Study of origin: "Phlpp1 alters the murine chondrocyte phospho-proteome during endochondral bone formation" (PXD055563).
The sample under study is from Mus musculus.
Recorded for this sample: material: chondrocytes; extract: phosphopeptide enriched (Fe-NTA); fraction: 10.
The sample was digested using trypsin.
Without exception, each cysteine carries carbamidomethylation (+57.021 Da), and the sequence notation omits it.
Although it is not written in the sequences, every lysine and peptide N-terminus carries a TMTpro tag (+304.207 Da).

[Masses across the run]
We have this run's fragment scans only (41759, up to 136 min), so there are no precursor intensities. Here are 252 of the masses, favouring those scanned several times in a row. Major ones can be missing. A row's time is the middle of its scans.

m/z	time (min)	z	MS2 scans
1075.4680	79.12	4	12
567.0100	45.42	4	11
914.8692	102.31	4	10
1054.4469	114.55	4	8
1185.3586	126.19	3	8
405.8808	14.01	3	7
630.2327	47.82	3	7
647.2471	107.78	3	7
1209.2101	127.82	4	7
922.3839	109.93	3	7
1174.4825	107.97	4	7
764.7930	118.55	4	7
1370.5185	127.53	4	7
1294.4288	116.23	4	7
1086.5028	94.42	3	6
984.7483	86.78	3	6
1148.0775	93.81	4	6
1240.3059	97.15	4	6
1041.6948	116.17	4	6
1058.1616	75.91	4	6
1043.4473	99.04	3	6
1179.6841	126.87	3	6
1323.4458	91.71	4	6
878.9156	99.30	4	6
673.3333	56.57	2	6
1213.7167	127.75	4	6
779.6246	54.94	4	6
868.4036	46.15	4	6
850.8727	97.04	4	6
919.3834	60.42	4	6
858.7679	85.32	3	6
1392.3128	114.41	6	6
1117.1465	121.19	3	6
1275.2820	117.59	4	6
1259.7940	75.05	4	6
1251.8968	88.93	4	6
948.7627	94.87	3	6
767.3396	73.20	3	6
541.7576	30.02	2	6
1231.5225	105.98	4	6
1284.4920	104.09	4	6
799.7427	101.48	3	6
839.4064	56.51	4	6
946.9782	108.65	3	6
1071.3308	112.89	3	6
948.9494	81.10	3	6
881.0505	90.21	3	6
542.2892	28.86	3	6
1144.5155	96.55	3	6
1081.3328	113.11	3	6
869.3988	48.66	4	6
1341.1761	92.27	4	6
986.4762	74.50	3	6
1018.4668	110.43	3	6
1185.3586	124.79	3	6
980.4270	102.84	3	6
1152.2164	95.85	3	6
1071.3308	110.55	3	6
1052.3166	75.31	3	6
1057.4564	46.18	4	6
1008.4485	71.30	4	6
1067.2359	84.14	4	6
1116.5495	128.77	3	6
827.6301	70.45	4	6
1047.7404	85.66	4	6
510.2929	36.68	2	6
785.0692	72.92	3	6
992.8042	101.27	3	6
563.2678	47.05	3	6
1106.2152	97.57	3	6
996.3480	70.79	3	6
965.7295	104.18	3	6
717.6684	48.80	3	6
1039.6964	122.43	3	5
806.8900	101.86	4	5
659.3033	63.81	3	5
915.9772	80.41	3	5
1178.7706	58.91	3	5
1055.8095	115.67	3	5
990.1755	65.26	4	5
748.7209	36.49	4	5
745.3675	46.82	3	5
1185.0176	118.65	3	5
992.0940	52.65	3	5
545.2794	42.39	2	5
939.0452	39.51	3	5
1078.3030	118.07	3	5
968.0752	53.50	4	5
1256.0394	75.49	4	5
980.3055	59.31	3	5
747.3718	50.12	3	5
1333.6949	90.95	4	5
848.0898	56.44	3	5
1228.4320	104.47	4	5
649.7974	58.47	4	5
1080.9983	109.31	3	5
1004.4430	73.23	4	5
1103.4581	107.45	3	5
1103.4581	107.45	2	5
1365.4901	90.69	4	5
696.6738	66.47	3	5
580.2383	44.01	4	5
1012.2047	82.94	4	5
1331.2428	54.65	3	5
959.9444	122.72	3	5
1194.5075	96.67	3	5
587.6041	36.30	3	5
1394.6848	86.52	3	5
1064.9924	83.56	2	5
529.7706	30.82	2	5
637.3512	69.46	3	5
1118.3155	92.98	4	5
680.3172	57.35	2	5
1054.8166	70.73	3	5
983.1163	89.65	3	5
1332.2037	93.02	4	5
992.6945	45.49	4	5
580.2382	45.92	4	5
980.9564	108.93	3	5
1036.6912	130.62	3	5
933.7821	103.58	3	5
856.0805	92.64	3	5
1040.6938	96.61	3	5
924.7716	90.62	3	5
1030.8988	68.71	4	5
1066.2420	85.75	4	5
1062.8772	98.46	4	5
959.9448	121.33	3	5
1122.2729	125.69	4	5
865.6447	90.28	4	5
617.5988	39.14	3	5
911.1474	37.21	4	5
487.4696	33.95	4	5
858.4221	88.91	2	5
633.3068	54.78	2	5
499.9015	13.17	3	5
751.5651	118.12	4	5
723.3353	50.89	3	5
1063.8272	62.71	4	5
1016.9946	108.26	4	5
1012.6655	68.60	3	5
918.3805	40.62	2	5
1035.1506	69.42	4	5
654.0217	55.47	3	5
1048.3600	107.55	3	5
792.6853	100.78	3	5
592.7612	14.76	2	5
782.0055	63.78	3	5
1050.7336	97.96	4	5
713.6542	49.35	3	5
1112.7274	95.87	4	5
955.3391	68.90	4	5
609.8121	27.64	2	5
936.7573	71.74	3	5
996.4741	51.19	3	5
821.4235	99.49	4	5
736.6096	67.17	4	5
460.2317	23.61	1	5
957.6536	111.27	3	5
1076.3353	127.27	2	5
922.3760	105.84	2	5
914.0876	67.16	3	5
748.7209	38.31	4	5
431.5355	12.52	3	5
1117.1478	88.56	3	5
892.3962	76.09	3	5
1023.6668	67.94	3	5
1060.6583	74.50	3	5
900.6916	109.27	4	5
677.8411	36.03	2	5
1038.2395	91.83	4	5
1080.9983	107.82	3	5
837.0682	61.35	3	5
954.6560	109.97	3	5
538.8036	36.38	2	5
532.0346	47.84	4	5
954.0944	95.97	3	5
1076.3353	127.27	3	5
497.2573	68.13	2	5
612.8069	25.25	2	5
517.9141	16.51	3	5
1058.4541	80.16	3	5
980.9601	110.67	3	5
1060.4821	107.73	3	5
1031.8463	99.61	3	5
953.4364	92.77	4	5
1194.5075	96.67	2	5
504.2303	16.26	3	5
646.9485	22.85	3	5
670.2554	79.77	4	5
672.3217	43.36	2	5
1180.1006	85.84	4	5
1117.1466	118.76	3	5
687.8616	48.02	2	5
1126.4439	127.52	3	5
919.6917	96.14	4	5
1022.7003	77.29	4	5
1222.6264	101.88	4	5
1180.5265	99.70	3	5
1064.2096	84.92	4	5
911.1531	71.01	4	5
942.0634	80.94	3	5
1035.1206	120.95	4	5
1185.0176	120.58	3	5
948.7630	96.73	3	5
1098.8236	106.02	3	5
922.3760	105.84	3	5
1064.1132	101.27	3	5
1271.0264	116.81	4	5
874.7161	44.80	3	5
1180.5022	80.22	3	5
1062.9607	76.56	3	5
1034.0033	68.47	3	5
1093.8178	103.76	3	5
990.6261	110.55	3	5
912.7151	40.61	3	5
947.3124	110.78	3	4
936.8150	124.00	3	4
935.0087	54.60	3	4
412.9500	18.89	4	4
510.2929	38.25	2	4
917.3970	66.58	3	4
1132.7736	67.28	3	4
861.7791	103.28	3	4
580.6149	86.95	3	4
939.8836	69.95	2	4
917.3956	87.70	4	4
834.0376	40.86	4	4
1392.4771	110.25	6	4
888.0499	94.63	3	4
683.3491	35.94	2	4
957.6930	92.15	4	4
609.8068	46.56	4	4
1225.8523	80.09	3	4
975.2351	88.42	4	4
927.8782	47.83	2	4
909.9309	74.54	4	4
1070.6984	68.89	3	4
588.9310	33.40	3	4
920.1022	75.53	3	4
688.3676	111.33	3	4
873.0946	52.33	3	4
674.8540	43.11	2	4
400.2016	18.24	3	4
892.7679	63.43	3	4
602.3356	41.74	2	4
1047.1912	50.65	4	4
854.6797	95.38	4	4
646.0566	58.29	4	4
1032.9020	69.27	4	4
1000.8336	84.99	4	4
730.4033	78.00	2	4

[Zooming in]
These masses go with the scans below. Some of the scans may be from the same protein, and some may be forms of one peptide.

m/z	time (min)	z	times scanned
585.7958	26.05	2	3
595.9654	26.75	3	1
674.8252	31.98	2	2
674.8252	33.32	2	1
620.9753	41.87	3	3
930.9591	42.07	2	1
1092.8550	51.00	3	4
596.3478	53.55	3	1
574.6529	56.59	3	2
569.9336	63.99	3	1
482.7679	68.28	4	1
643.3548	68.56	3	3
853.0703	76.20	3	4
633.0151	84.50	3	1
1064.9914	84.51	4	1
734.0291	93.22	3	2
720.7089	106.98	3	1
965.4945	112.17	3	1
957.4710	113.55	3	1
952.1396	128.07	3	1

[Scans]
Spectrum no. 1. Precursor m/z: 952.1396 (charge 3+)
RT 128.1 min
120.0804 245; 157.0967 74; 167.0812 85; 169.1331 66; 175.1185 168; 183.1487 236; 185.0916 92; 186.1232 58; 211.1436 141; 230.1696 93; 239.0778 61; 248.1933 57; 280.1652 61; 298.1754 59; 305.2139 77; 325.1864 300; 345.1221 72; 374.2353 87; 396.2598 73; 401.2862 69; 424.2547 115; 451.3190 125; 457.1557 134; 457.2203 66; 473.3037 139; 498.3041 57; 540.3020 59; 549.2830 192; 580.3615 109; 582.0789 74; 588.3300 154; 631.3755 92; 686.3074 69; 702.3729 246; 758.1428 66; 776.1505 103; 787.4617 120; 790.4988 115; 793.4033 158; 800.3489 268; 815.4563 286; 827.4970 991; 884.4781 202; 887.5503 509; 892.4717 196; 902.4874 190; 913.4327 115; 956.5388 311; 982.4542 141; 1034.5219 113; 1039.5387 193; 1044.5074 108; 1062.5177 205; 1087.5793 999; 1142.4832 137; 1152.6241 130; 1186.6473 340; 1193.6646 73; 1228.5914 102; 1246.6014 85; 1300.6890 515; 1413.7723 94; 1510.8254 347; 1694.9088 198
Peak assignments: y1 175.1185, y3 401.2862, y5 631.3755, y7 827.4970, y8 956.5388, y9 1087.5793, y10 1186.6473, y11 1300.6890, y12 1413.7723, y13 1510.8254, y15 1694.9088, b3 686.3074, b4 800.3489, b5 913.4327, b2-H3PO4 473.3037, b3-H3PO4 588.3300, b4-H3PO4 702.3729, b5-H3PO4 815.4563, b6-H3PO4 902.4874, b6-H2O 982.4542, b7-H3PO4 1062.5177, b7-H2O 1142.4832, b9-H3PO4 1246.6014, internal PS-CO 157.0967, internal PS-H2O 167.0812, internal PL-CO 183.1487, internal PS 185.0916, internal PL 211.1436, internal SPL-H2O 280.1652, internal SPL 298.1754, internal PLN 325.1864, internal SCP 345.1221, internal PLNV 424.2547, internal PVTEL 540.3020, whole tag 305.2139
Proposed peptides:
1. S[Phospho]VDNLSCPSPLNVMEPVTELIR | 0.99

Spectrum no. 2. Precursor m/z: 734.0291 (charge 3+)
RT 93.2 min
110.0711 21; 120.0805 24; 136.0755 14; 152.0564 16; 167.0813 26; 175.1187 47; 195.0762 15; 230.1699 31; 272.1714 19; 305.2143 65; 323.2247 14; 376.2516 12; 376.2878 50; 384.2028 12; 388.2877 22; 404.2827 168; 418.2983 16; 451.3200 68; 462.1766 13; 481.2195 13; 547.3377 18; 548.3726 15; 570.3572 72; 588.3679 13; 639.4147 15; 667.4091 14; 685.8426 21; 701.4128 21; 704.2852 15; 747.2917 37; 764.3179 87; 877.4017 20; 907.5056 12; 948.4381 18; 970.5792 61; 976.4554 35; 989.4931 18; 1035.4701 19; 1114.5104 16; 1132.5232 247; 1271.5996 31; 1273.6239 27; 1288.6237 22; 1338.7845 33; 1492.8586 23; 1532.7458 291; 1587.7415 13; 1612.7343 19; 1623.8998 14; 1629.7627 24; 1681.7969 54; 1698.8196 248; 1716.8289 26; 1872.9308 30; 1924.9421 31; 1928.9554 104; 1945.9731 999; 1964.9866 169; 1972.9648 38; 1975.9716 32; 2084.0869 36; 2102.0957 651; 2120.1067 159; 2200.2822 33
Peak assignments: y1 175.1187, y7 764.3179, y8 877.4017, y9 948.4381, y10 1035.4701, y11 1132.5232, y12 1288.6237, y14 1532.7458, b1 404.2827, y4-NH3 462.1766, y7-NH3 747.2917, y11-H2O 1114.5104, y12-NH3 1271.5996, y16-H3PO4 1698.8196, b3-H3PO4 570.3572, b4-H3PO4 667.4091, b6-H3PO4 970.5792, b10-H3PO4 1338.7845, b12-H3PO4 1492.8586, b13-H3PO4 1623.8998, a1 376.2878, imm. F 120.0805, whole tag 305.2143
Proposed peptides:
1. VPS[Phospho]PFRPSALPGMCGSR | 0.99

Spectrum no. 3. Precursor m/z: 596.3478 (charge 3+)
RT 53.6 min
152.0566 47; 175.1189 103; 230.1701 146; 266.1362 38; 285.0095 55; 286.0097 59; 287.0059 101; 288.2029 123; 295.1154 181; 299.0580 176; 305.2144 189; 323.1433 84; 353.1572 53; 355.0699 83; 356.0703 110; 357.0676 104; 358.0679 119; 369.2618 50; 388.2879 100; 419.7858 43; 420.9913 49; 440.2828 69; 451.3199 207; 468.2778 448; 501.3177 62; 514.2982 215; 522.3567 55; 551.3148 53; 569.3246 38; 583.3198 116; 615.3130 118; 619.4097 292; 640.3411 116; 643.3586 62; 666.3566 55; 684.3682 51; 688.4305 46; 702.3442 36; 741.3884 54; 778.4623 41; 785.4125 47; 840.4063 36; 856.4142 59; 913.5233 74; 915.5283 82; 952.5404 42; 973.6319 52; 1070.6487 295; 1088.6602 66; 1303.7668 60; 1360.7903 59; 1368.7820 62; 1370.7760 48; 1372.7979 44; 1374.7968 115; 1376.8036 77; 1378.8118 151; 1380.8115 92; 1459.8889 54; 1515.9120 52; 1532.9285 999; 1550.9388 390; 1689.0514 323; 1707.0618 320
Peak assignments: y1 451.3199, y2 522.3567, y3 619.4097, b1++ 369.2618, b2++ 419.7858, b3++ 501.3177, y4-H3PO4 688.4305, y6-H3PO4 952.5404, b4-H3PO4 1070.6487, a3 973.6319, whole tag 305.2144
Proposed peptides:
1. KTYS[Phospho]PAK | 0.90

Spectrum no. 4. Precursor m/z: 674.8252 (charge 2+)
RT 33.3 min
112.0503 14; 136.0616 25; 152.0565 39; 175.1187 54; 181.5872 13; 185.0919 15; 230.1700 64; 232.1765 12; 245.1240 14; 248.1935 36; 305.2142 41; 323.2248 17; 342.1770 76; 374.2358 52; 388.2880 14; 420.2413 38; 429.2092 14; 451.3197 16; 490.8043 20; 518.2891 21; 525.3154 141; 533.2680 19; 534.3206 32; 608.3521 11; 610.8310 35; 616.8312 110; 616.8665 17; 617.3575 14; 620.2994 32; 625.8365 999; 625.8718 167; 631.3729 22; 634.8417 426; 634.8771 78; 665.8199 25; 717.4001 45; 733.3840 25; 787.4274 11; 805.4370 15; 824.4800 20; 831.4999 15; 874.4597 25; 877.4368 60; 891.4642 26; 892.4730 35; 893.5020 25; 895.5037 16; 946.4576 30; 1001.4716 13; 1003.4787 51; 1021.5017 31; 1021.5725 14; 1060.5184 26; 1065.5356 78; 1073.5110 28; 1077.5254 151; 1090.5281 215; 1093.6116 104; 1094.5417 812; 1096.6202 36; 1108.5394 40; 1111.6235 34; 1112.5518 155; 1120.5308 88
Peak assignments: y1 175.1187, y5 533.2680, y6 620.2994, y7 733.3840, y9 877.4368, y2-NH3 245.1240, y3-NH3 342.1770, y4-NH3 429.2092, b3-H3PO4 518.2891, b4-H3PO4 631.3729, b6-H3PO4 805.4370, b7-H3PO4 892.4730, parent-H3PO4++ 625.8365, parent-H2O++ 665.8199, whole tag 305.2142
Proposed peptides:
1. S[Phospho]GSISSSPSR | 0.99

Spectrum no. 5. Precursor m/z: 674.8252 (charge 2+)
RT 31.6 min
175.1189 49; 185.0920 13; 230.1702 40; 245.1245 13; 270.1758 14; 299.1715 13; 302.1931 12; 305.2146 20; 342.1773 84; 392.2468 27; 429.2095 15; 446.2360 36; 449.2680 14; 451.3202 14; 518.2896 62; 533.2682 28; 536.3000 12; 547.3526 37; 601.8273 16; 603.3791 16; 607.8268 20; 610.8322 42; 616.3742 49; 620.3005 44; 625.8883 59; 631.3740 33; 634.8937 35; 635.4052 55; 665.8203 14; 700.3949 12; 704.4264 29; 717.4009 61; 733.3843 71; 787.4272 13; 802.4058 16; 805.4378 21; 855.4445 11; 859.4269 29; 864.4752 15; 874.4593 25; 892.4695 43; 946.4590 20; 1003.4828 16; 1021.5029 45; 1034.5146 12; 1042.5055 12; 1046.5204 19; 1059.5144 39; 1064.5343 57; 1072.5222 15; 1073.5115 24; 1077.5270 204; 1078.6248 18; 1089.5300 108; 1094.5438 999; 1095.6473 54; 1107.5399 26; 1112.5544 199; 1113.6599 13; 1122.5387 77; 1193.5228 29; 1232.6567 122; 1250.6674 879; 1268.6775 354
Same precursor as scan 4, but 2 min earlier. A modification may sit on another residue here, which would move the fragments between the two sites. Recurring here: that scan's y1, y5, y6 and y7.
Peak assignments: y1 175.1189, y4 446.2360, y5 533.2682, y6 620.3005, y7 733.3843, b1 392.2468, b2 449.2680, y2-NH3 245.1245, y3-NH3 342.1773, y4-NH3 429.2095, y8-H3PO4 802.4058, y9-H3PO4 859.4269, b3-H3PO4 518.2896, b4-H3PO4 631.3740, b6-H3PO4 805.4378, b7-H3PO4 892.4695, parent-H2O++ 665.8203, whole tag 305.2146
Proposed peptides:
1. SGS[Phospho]ISSSPSR | 0.90

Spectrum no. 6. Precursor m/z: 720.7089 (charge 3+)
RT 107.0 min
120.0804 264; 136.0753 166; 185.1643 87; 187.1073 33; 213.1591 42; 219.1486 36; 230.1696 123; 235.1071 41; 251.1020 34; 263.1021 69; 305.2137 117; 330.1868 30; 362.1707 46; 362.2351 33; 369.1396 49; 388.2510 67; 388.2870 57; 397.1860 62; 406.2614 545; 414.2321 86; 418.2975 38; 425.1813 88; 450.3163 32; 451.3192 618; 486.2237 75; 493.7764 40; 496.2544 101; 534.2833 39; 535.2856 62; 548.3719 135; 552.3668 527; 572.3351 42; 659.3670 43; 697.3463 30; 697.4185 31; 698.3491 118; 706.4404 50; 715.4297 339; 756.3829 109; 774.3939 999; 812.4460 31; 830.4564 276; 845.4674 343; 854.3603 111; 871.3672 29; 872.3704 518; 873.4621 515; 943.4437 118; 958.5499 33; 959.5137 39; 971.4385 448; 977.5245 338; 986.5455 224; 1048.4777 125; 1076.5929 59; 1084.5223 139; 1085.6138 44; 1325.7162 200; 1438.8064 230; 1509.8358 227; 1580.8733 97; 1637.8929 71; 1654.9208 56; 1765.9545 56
Peak assignments: y1 451.3192, y2 552.3668, y3 715.4297, y4 830.4564, y5 977.5245, y6 1076.5929, b1 406.2614, b5 872.3704, b6 971.4385, b7 1084.5223, y3-H2O 697.4185, y4-H2O 812.4460, y5-H2O 959.5137, b3-H3PO4 572.3351, b4-H3PO4 659.3670, b5-H3PO4 774.3939, b5-H2O 854.3603, b6-H3PO4 873.4621, b7-H3PO4 986.5455, b8-H3PO4 1085.6138, a6 943.4437, internal VL-CO 185.1643, internal VL 213.1591, internal FD-CO 235.1071, internal FD 263.1021, internal VFD 362.1707, imm. F 120.0804, imm. Y 136.0753, whole tag 305.2137
Proposed peptides:
1. TPS[Phospho]SDVLVFDYTK | 0.90
2. TPSS[Phospho]DVLVFDYTK | 0.10
Too few site-determining ions to place the modification firmly.

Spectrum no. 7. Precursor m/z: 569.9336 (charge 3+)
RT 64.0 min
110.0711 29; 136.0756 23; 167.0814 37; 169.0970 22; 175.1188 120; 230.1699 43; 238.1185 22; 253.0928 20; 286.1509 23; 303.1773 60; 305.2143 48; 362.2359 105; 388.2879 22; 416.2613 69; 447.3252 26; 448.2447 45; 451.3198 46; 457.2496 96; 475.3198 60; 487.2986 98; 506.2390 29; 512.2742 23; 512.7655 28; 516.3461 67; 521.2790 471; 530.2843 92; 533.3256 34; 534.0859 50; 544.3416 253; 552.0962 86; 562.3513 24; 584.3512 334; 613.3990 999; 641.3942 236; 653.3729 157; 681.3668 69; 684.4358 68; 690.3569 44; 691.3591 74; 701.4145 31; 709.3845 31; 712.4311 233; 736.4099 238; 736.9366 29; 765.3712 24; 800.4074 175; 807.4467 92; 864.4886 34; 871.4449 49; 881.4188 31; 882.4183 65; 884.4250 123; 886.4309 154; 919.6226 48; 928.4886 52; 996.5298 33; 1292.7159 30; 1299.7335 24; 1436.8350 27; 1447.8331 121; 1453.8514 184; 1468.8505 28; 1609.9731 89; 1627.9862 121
Peak assignments: y1 175.1188, y2 303.1773, y3 416.2613, y4 487.2986, y5 584.3512, b1 362.2359, b2 475.3198, y2-NH3 286.1509, y6-H3PO4 653.3729, y7-H3PO4 800.4074, y8-H3PO4 871.4449, b3-H3PO4 544.3416, b4-H3PO4 641.3942, b5-H3PO4 712.4311, a2 447.3252, whole tag 305.2143
Proposed peptides:
1. GLS[Phospho]PAM[Oxidation]S[Phospho]PALQR | 0.99

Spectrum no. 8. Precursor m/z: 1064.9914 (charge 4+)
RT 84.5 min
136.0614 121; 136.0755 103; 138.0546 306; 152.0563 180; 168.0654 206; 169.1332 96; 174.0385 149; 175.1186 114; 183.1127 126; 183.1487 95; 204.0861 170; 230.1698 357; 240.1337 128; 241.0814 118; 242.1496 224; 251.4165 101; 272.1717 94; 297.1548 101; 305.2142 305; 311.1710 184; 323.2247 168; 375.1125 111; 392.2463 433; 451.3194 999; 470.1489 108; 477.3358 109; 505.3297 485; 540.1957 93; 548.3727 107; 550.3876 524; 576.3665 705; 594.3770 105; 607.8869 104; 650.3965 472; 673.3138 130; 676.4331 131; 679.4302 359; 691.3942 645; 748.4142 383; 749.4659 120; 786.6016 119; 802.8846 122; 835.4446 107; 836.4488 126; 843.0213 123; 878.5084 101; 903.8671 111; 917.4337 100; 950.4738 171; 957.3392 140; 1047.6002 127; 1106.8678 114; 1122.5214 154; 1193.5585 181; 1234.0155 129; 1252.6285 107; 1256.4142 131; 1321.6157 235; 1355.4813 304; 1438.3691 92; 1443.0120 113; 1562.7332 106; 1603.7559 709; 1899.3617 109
Peak assignments: -
Proposed peptides: no confident match

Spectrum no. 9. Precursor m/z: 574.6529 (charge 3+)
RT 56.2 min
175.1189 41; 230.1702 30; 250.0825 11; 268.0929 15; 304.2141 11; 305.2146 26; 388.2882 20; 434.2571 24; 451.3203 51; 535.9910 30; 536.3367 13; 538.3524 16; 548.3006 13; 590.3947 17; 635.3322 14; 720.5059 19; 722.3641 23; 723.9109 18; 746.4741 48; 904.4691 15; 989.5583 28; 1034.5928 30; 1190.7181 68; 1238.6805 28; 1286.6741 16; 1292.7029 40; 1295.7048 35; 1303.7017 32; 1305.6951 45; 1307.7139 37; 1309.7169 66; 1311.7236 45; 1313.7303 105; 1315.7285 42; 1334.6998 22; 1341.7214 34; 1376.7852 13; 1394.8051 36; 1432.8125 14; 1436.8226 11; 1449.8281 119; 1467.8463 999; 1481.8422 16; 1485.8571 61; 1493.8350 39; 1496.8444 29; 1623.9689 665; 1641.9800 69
Peak assignments: y1 175.1189, y2++ 304.2141, y3 720.5059, b1 434.2571, b3 548.3006, b4 635.3322, b5 722.3641, y2-NH3 590.3947, y9-H3PO4 1190.7181, b7-H3PO4 904.4691, whole tag 305.2146
Proposed peptides:
1. EGGSSLS[Phospho]IKR | 0.85
2. EGGSS[Phospho]LSIKR | 0.05
Too few site-determining ions to place the modification firmly.

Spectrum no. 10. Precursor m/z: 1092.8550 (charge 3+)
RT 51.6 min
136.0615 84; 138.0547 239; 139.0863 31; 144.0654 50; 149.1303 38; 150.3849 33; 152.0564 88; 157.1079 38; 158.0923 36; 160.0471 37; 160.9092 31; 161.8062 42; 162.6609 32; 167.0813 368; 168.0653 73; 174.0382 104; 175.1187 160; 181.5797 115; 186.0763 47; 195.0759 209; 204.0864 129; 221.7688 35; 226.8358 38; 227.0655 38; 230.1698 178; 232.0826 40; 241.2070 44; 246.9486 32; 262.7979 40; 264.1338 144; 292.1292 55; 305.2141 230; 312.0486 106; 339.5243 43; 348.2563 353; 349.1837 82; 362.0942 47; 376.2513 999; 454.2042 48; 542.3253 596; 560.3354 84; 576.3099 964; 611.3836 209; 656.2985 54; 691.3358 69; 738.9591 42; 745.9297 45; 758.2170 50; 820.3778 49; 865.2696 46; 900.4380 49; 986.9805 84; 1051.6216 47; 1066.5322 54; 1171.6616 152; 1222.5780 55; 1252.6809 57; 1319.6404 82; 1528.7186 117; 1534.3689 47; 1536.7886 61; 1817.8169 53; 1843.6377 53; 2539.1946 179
Peak assignments: y1 175.1187, y3 349.1837, y6 576.3099, y7 691.3358, y8 820.3778, y9 1252.6809, y16++ 986.9805, b1 376.2513, y1-H2O 157.1079, y1-NH3 158.0923, b3-H3PO4 542.3253, a1 348.2563, whole tag 305.2141
Proposed peptides:
1. APS[Phospho]PPPTASNSSN[Deamidated]SQSEKEDGAVSSR | 0.45
2. APS[Phospho]PPPTASNSSNSQ[Deamidated]SEKEDGAVSSR | 0.20
3. APS[Phospho]PPPTASN[Deamidated]SSNSQSEKEDGAVSSR | 0.20

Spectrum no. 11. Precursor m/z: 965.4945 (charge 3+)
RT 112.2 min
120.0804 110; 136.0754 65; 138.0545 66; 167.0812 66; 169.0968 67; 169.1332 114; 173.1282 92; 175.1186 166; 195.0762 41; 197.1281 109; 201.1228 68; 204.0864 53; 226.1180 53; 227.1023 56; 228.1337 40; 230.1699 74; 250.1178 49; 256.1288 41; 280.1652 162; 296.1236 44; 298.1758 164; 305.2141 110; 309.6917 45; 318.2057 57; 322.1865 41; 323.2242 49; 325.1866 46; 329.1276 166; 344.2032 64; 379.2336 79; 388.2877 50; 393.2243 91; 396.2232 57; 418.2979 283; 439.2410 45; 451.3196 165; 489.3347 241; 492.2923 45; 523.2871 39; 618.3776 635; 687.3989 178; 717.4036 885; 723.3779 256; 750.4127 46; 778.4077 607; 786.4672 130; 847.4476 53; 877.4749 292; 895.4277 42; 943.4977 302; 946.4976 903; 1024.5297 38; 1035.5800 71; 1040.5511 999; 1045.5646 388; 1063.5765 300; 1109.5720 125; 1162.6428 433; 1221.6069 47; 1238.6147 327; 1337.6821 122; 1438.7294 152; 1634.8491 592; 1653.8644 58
Peak assignments: y1 175.1186, y2 322.1865, y3 393.2243, y4 492.2923, y7 717.4036, y9 943.4977, y10 1040.5511, b1 418.2979, b2 489.3347, b3 618.3776, b4 778.4077, b5 877.4749, b7 1063.5765, b8 1162.6428, y11-H3PO4 1109.5720, y12-H3PO4 1238.6147, y13-H3PO4 1337.6821, y14-H3PO4 1438.7294, y16-H3PO4 1634.8491, b6-H2O 946.4976, b7-H2O 1045.5646, a4 750.4127, a7 1035.5800, internal VP-CO 169.1332, internal VT-CO 173.1282, internal VP 197.1281, internal VT 201.1228, internal PGA 226.1180, internal PE 227.1023, internal GAV 228.1337, internal PVT-H2O 280.1652, internal PVT 298.1758, internal PGAV 325.1866, internal PGAVA 396.2232, imm. F 120.0804, whole tag 305.2141
Proposed peptides:
1. LAECVSVVPVTVES[Phospho]PPEPGAVAFR | 0.99

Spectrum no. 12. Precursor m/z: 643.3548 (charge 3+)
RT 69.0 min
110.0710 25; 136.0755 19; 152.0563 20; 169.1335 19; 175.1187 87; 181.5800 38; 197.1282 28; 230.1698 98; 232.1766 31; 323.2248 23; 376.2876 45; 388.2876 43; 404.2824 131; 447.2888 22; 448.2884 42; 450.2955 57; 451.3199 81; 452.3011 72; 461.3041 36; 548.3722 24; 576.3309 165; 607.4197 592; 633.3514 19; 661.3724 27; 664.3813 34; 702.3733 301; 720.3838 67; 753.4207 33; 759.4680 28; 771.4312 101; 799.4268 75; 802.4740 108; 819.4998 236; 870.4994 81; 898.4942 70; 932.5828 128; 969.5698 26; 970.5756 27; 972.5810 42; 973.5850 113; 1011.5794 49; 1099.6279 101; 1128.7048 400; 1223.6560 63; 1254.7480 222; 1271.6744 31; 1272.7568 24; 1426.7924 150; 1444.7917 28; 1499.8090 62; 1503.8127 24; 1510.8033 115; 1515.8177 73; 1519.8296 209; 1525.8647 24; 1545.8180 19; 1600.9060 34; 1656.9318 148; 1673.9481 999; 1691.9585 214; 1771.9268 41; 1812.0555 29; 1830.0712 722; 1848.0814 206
Peak assignments: y1 175.1187, y2 607.4197, y4 819.4998, y5 932.5828, y7 1128.7048, b1 404.2824, b2 461.3041, b3 576.3309, b4 633.3514, y4-NH3 802.4740, y9-H3PO4 1254.7480, y11-H3PO4 1426.7924, b5-H3PO4 702.3733, b6-H3PO4 799.4268, b7-H3PO4 898.4942, b8-H3PO4 1011.5794, b10-H3PO4 1223.6560, a1 376.2876
Proposed peptides:
1. VGDGS[Phospho]PVLPDKR | 0.99

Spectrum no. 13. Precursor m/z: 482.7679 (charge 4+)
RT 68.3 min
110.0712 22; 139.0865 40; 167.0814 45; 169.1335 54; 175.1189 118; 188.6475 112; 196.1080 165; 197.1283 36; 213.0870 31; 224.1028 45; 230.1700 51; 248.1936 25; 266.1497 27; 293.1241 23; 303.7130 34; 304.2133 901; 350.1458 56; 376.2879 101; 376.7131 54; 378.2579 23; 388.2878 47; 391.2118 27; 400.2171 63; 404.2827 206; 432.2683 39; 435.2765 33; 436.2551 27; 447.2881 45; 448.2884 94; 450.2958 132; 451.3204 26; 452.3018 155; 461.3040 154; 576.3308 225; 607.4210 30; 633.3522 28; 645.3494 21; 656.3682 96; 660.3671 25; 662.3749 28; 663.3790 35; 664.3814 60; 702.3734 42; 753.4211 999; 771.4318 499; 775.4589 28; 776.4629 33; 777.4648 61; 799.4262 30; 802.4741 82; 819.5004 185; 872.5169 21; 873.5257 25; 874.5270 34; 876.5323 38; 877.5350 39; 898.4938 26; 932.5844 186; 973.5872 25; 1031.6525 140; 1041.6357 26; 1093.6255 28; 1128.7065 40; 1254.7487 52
The same neutral mass as scan 12, in a different charge state. The peaks in common include scan 12's b2, b3, b4, y1, y2, y4, y5 and y7.
Peak assignments: y1 175.1189, y2 607.4210, y2++ 304.2133, y4 819.5004, y5 932.5844, y6 1031.6525, y7 1128.7065, b1 404.2827, b2 461.3040, b3 576.3308, b4 633.3522, y4-NH3 802.4741, y9-H3PO4 1254.7487, b5-H3PO4 702.3734, b6-H3PO4 799.4262, b7-H3PO4 898.4938, a1 376.2879, internal PV-CO 169.1335, internal PV 197.1283, internal PD 213.0870
Proposed peptides:
1. VGDGS[Phospho]PVLPDKR | 0.99

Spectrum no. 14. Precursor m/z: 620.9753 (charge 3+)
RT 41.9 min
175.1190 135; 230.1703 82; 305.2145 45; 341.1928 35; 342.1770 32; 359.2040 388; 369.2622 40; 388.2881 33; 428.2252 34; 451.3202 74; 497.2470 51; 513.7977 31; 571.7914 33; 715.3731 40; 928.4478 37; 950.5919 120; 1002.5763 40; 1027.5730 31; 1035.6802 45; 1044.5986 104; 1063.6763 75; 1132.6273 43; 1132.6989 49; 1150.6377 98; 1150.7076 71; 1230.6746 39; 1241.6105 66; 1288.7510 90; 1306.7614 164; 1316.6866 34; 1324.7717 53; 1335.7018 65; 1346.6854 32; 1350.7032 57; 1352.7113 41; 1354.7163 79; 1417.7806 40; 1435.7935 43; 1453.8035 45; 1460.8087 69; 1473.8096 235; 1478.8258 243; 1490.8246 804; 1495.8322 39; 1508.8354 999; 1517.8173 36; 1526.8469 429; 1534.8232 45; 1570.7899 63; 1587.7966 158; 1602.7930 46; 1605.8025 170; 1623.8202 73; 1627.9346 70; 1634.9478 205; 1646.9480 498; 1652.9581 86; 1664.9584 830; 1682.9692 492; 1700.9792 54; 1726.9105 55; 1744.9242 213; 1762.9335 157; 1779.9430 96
Peak assignments: y1 175.1190, y3 359.2040, b1++ 369.2622, b7 1335.7018, y3-H2O 341.1928, y3-NH3 342.1770, y4-H3PO4 428.2252, y7-H3PO4 715.3731, b4-H3PO4 950.5919, b5-H3PO4 1063.6763, b6-H3PO4 1150.7076, b6-H2O 1230.6746, whole tag 305.2145
Proposed peptides:
1. KSGS[Phospho]ISSS[Phospho]PSR | 0.60
2. KS[Phospho]GSISSS[Phospho]PSR | 0.20
Too few site-determining ions to place the modification firmly.

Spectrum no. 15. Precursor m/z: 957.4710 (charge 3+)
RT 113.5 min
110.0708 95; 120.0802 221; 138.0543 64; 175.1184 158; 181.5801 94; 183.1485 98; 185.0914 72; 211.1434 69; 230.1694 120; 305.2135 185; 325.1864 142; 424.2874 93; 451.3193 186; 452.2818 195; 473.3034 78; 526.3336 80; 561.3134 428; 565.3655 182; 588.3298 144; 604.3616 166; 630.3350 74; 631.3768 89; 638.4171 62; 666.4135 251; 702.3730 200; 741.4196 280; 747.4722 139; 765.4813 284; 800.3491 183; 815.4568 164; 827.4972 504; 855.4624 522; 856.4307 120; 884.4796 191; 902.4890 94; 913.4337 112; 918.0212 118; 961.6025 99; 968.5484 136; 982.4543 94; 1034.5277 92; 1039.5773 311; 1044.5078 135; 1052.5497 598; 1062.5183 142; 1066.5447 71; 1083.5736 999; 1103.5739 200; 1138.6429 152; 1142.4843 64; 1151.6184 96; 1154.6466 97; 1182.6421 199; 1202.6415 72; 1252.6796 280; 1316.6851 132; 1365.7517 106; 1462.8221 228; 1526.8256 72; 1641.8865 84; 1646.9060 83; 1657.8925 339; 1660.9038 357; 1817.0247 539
Against scan 1, this peptide measures about 15.99 Da heavier. Shared peaks include that scan's b4, b5, y1, y5 and y7. Moved by the same mass: that scan's y9 to 1103.5739, y10 to 1202.6415, y11 to 1316.6851, y13 to 1526.8256.
Peak assignments: y1 175.1184, y5 631.3768, y7 827.4972, y9 1103.5739, y10 1202.6415, y11 1316.6851, y13 1526.8256, b4 800.3491, b5 913.4337, y9-CH4SO 1039.5773, y10-CH4SO 1138.6429, y11-CH4SO 1252.6796, y13-CH4SO 1462.8221, y15-CH4SO 1646.9060, b2-H3PO4 473.3034, b3-H3PO4 588.3298, b4-H3PO4 702.3730, b5-H3PO4 815.4568, b6-H3PO4 902.4890, b6-H2O 982.4543, b7-H3PO4 1062.5183, b7-H2O 1142.4843, internal PLN 325.1864, whole tag 305.2135
Proposed peptides:
1. S[Phospho]VDNLSCPSPLNVM[Oxidation]EPVTELIR | 0.99

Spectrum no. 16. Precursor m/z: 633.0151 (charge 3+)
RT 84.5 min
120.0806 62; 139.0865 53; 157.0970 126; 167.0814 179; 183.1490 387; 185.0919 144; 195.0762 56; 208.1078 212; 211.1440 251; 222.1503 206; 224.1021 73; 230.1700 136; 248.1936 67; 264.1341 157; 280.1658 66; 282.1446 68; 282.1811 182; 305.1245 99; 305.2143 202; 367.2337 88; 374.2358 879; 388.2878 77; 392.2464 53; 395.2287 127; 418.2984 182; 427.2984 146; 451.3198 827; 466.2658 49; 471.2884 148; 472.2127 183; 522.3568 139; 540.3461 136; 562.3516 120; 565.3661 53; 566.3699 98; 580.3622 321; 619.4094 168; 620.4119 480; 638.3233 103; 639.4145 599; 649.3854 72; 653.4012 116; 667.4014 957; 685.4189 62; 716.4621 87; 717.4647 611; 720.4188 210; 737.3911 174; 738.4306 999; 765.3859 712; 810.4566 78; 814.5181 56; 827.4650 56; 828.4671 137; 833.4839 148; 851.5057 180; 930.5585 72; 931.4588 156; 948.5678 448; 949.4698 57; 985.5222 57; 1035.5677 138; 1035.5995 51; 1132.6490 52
Peak assignments: y1 451.3198, y2 580.3622, y4 738.4306, y6 948.5678, y7 1035.5995, y8 1132.6490, b1 472.2127, b4 765.3859, b6 949.4698, y2-H2O 562.3516, y3-H2O 649.3854, y4-H2O 720.4188, y6-H2O 930.5585, b2-H3PO4 471.2884, b6-H2O 931.4588, a3 638.3233, a4 737.3911, internal PS-CO 157.0970, internal PS-H2O 167.0814, internal PL-CO 183.1490, internal PS 185.0919, internal PL 211.1440, internal PSP-H2O 264.1341, internal PSP 282.1446, internal PLA 282.1811, internal PSPL 395.2287, internal PSPLA 466.2658, whole tag 305.2143
Proposed peptides:
1. S[Phospho]PPVPSPLASEK | 0.99

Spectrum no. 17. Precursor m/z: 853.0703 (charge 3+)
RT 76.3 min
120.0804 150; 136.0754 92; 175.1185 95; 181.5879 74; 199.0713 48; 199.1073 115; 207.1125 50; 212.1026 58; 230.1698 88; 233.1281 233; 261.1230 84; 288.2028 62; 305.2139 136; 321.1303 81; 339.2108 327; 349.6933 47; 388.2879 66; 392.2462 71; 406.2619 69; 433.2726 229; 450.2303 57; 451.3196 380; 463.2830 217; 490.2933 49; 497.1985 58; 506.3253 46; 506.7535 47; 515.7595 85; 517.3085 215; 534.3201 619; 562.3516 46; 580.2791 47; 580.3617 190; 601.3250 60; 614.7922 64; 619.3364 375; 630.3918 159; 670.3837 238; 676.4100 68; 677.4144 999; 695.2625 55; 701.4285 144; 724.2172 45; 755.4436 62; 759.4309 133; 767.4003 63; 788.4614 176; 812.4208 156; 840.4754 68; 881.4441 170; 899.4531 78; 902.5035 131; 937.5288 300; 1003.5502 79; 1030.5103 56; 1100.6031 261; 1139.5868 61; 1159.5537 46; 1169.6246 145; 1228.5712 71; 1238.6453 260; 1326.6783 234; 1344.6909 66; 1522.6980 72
Peak assignments: y1 451.3196, y2 580.3617, y3 677.4144, y3++ 339.2108, y4 840.4754, y5 937.5288, b1 433.2726, b2 534.3201, b4 759.4309, y2-H2O 562.3516, b7-H3PO4 1030.5103, b8-H3PO4 1159.5537, b11-H3PO4 1522.6980, a2 506.3253, internal TP 199.1073, internal PY-CO 233.1281, internal PY 261.1230, internal PQS[Phospho]SDE 724.2172, imm. F 120.0804, imm. Y 136.0754, whole tag 305.2139
Proposed peptides:
1. QTPQS[Phospho]SDESFEPYPEK | 0.55
2. QTPQSS[Phospho]DESFEPYPEK | 0.40
Too few site-determining ions to place the modification firmly.

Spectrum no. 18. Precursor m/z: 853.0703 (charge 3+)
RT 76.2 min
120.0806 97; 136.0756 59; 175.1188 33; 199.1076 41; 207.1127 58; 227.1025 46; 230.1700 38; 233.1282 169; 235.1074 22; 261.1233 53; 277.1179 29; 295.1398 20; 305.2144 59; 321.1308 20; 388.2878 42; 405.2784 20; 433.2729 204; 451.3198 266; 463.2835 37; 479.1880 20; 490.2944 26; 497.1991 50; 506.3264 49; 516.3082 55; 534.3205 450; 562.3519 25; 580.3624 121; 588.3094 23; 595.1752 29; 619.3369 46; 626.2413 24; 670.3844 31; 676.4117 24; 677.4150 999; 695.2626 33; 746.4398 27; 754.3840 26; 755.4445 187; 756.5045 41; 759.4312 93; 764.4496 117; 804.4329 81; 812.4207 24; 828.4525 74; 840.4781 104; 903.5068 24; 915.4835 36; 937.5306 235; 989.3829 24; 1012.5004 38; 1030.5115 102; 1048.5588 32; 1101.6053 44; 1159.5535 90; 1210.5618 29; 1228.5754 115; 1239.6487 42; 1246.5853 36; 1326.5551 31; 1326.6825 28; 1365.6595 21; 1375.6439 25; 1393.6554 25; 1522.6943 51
Peak assignments: y1 451.3198, y2 580.3624, y3 677.4150, y4 840.4781, y5 937.5306, b1 433.2729, b2 534.3205, b4 759.4312, y2-H2O 562.3519, y6-H2O 1048.5588, b2-H2O 516.3082, b5-H3PO4 828.4525, b6-H3PO4 915.4835, b7-H3PO4 1030.5115, b8-H3PO4 1159.5535, b9-H3PO4 1246.5853, b9-H2O 1326.5551, b10-H3PO4 1393.6554, b11-H3PO4 1522.6943, a1 405.2784, a2 506.3264, internal TP 199.1076, internal SF-CO 207.1127, internal EP 227.1025, internal PY-CO 233.1282, internal SF 235.1074, internal PY 261.1233, internal FE 277.1179, internal PQS[Phospho]SD 595.1752, imm. F 120.0806, imm. Y 136.0756, whole tag 305.2144
Proposed peptides:
1. QTPQS[Phospho]SDESFEPYPEK | 0.70
2. QTPQSS[Phospho]DESFEPYPEK | 0.25
Too few site-determining ions to place the modification firmly.

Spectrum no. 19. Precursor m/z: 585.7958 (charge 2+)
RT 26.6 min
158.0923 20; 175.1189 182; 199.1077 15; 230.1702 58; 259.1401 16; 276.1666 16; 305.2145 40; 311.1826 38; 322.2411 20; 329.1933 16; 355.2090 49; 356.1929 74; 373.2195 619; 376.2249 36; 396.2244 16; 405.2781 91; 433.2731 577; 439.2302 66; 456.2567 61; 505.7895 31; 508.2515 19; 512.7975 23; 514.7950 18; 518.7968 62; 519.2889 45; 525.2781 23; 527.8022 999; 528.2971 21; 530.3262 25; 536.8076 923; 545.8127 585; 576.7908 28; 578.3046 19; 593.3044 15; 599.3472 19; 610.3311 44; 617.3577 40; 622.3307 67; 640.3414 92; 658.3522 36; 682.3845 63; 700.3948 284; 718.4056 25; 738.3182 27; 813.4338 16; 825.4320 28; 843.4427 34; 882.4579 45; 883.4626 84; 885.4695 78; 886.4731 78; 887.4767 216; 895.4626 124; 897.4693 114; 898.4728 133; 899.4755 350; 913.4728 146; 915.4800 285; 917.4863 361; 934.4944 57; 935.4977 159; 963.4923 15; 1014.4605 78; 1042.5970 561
Peak assignments: y1 175.1189, y2 276.1666, y3 373.2195, y6 738.3182, b1 433.2731, b2 530.3262, b3 617.3577, y1-NH3 158.0923, y2-NH3 259.1401, y3-H2O 355.2090, y3-NH3 356.1929, y4-H3PO4 456.2567, y6-H3PO4 640.3414, b3-H2O 599.3472, b4-H3PO4 700.3948, a1 405.2781, parent-H3PO4++ 536.8076, parent-H2O++ 576.7908, whole tag 305.2145
Proposed peptides:
1. QPST[Phospho]PTR | 0.99

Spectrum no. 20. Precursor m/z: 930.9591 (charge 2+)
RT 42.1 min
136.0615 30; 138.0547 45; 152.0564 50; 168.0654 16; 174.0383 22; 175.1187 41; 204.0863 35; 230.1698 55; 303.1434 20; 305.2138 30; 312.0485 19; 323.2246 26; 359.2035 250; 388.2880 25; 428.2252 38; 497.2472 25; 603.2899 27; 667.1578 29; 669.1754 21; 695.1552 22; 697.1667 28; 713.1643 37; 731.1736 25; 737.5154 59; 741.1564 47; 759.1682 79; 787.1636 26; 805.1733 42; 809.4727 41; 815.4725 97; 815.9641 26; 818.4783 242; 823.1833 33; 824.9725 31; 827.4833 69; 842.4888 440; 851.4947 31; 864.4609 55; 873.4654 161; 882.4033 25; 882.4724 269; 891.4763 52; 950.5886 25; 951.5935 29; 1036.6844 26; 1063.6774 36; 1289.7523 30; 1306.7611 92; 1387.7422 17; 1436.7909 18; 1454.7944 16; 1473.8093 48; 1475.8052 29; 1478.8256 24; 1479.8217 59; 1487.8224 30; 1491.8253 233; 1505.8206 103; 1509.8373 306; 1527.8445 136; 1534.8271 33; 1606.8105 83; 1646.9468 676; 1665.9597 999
Peak assignments: y1 175.1187, y3 359.2035, b1 737.5154, y4-H3PO4 428.2252, b4-H3PO4 950.5886, b5-H3PO4 1063.6774, whole tag 305.2138, b4-H3PO4 iso1 951.5935
Proposed peptides:
1. KSGS[Phospho]ISSS[Phospho]PSR | 0.35
2. KS[Phospho]GSISSS[Phospho]PSR | 0.25
3. KSGSISS[Phospho]S[Phospho]PSR | 0.10
4. KSGSIS[Phospho]SS[Phospho]PSR | 0.10
Too few site-determining ions to place the modification firmly.

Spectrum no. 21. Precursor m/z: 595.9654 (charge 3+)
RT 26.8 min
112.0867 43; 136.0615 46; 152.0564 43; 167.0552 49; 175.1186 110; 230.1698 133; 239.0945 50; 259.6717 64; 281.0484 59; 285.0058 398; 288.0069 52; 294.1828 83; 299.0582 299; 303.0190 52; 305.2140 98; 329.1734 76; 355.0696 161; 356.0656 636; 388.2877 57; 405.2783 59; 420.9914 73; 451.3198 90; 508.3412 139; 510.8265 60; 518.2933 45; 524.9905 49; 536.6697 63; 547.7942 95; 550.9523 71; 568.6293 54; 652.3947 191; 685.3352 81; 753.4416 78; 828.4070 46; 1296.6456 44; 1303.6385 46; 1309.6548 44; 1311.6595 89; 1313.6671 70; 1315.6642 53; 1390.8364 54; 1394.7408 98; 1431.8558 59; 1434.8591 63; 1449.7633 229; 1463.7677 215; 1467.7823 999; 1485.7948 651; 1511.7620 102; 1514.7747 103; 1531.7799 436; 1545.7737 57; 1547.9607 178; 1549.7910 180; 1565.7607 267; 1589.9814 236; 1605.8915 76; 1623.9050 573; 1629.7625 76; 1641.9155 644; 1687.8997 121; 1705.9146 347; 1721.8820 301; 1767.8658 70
Peak assignments: y1 451.3198, y2 508.3412, y4 652.3947, y5 753.4416, b2++ 259.6717, b3 685.3352, b3-H3PO4++ 294.1828, imm. R-NH3 112.0867, whole tag 305.2140
Proposed peptides:
1. GRS[Phospho]M[Oxidation]NSTGSGK | 0.85

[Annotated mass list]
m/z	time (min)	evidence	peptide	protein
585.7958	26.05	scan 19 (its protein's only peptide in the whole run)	QPST[Phospho]PTR	Map2k2 (rests on one peptide)
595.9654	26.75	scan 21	GRS[Phospho]M[Oxidation]NSTGSGK	Itprid2
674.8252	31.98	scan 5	SGS[Phospho]ISSSPSR	Lbr
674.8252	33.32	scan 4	S[Phospho]GSISSSPSR	Lbr
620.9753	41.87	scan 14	KSGS[Phospho]ISSS[Phospho]PSR (uncertain)	Lbr, if the peptide is right
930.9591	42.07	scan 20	KSGS[Phospho]ISSS[Phospho]PSR (only a guess)	Lbr, if the peptide is right
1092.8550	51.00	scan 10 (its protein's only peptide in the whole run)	APS[Phospho]PPPTASNSSN[Deamidated]SQSEKEDGAVSSR (uncertain)	Mier1 (rests on one peptide)
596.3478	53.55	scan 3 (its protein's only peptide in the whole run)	KTYS[Phospho]PAK	Rfc1 (rests on one peptide)
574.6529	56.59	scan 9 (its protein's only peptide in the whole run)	EGGSSLS[Phospho]IKR (site uncertain)	Insr (rests on one peptide)
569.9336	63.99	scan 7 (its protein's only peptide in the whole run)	GLS[Phospho]PAM[Oxidation]S[Phospho]PALQR	Ess2 (rests on one peptide)
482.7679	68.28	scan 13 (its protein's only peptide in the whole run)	VGDGS[Phospho]PVLPDKR	Arl6ip6 (rests on one peptide)
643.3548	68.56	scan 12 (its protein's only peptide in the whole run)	VGDGS[Phospho]PVLPDKR	Arl6ip6 (rests on one peptide)
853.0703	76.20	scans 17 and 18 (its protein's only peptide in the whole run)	QTPQS[Phospho]SDESFEPYPEK (site uncertain)	Znf276 (rests on one peptide)
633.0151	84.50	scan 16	S[Phospho]PPVPSPLASEK	Usp10
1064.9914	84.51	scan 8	unknown	-
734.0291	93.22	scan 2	VPS[Phospho]PFRPSALPGMCGSR	Itprid2
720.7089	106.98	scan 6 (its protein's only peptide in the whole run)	TPS[Phospho]SDVLVFDYTK (site uncertain)	Rbbp7 (or a close relative) (rests on one peptide)
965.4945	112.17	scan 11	LAECVSVVPVTVES[Phospho]PPEPGAVAFR	Dok1
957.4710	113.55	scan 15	S[Phospho]VDNLSCPSPLNVM[Oxidation]EPVTELIR	Itprid2
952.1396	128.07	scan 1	S[Phospho]VDNLSCPSPLNVMEPVTELIR	Itprid2

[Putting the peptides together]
- Scans 1, 2, 15 and 21: 3 peptides of Protein ITPRID2 (Itprid2, Q922B9). These scans cover residues 149-159 and 1034-1072 of its 1252 residues.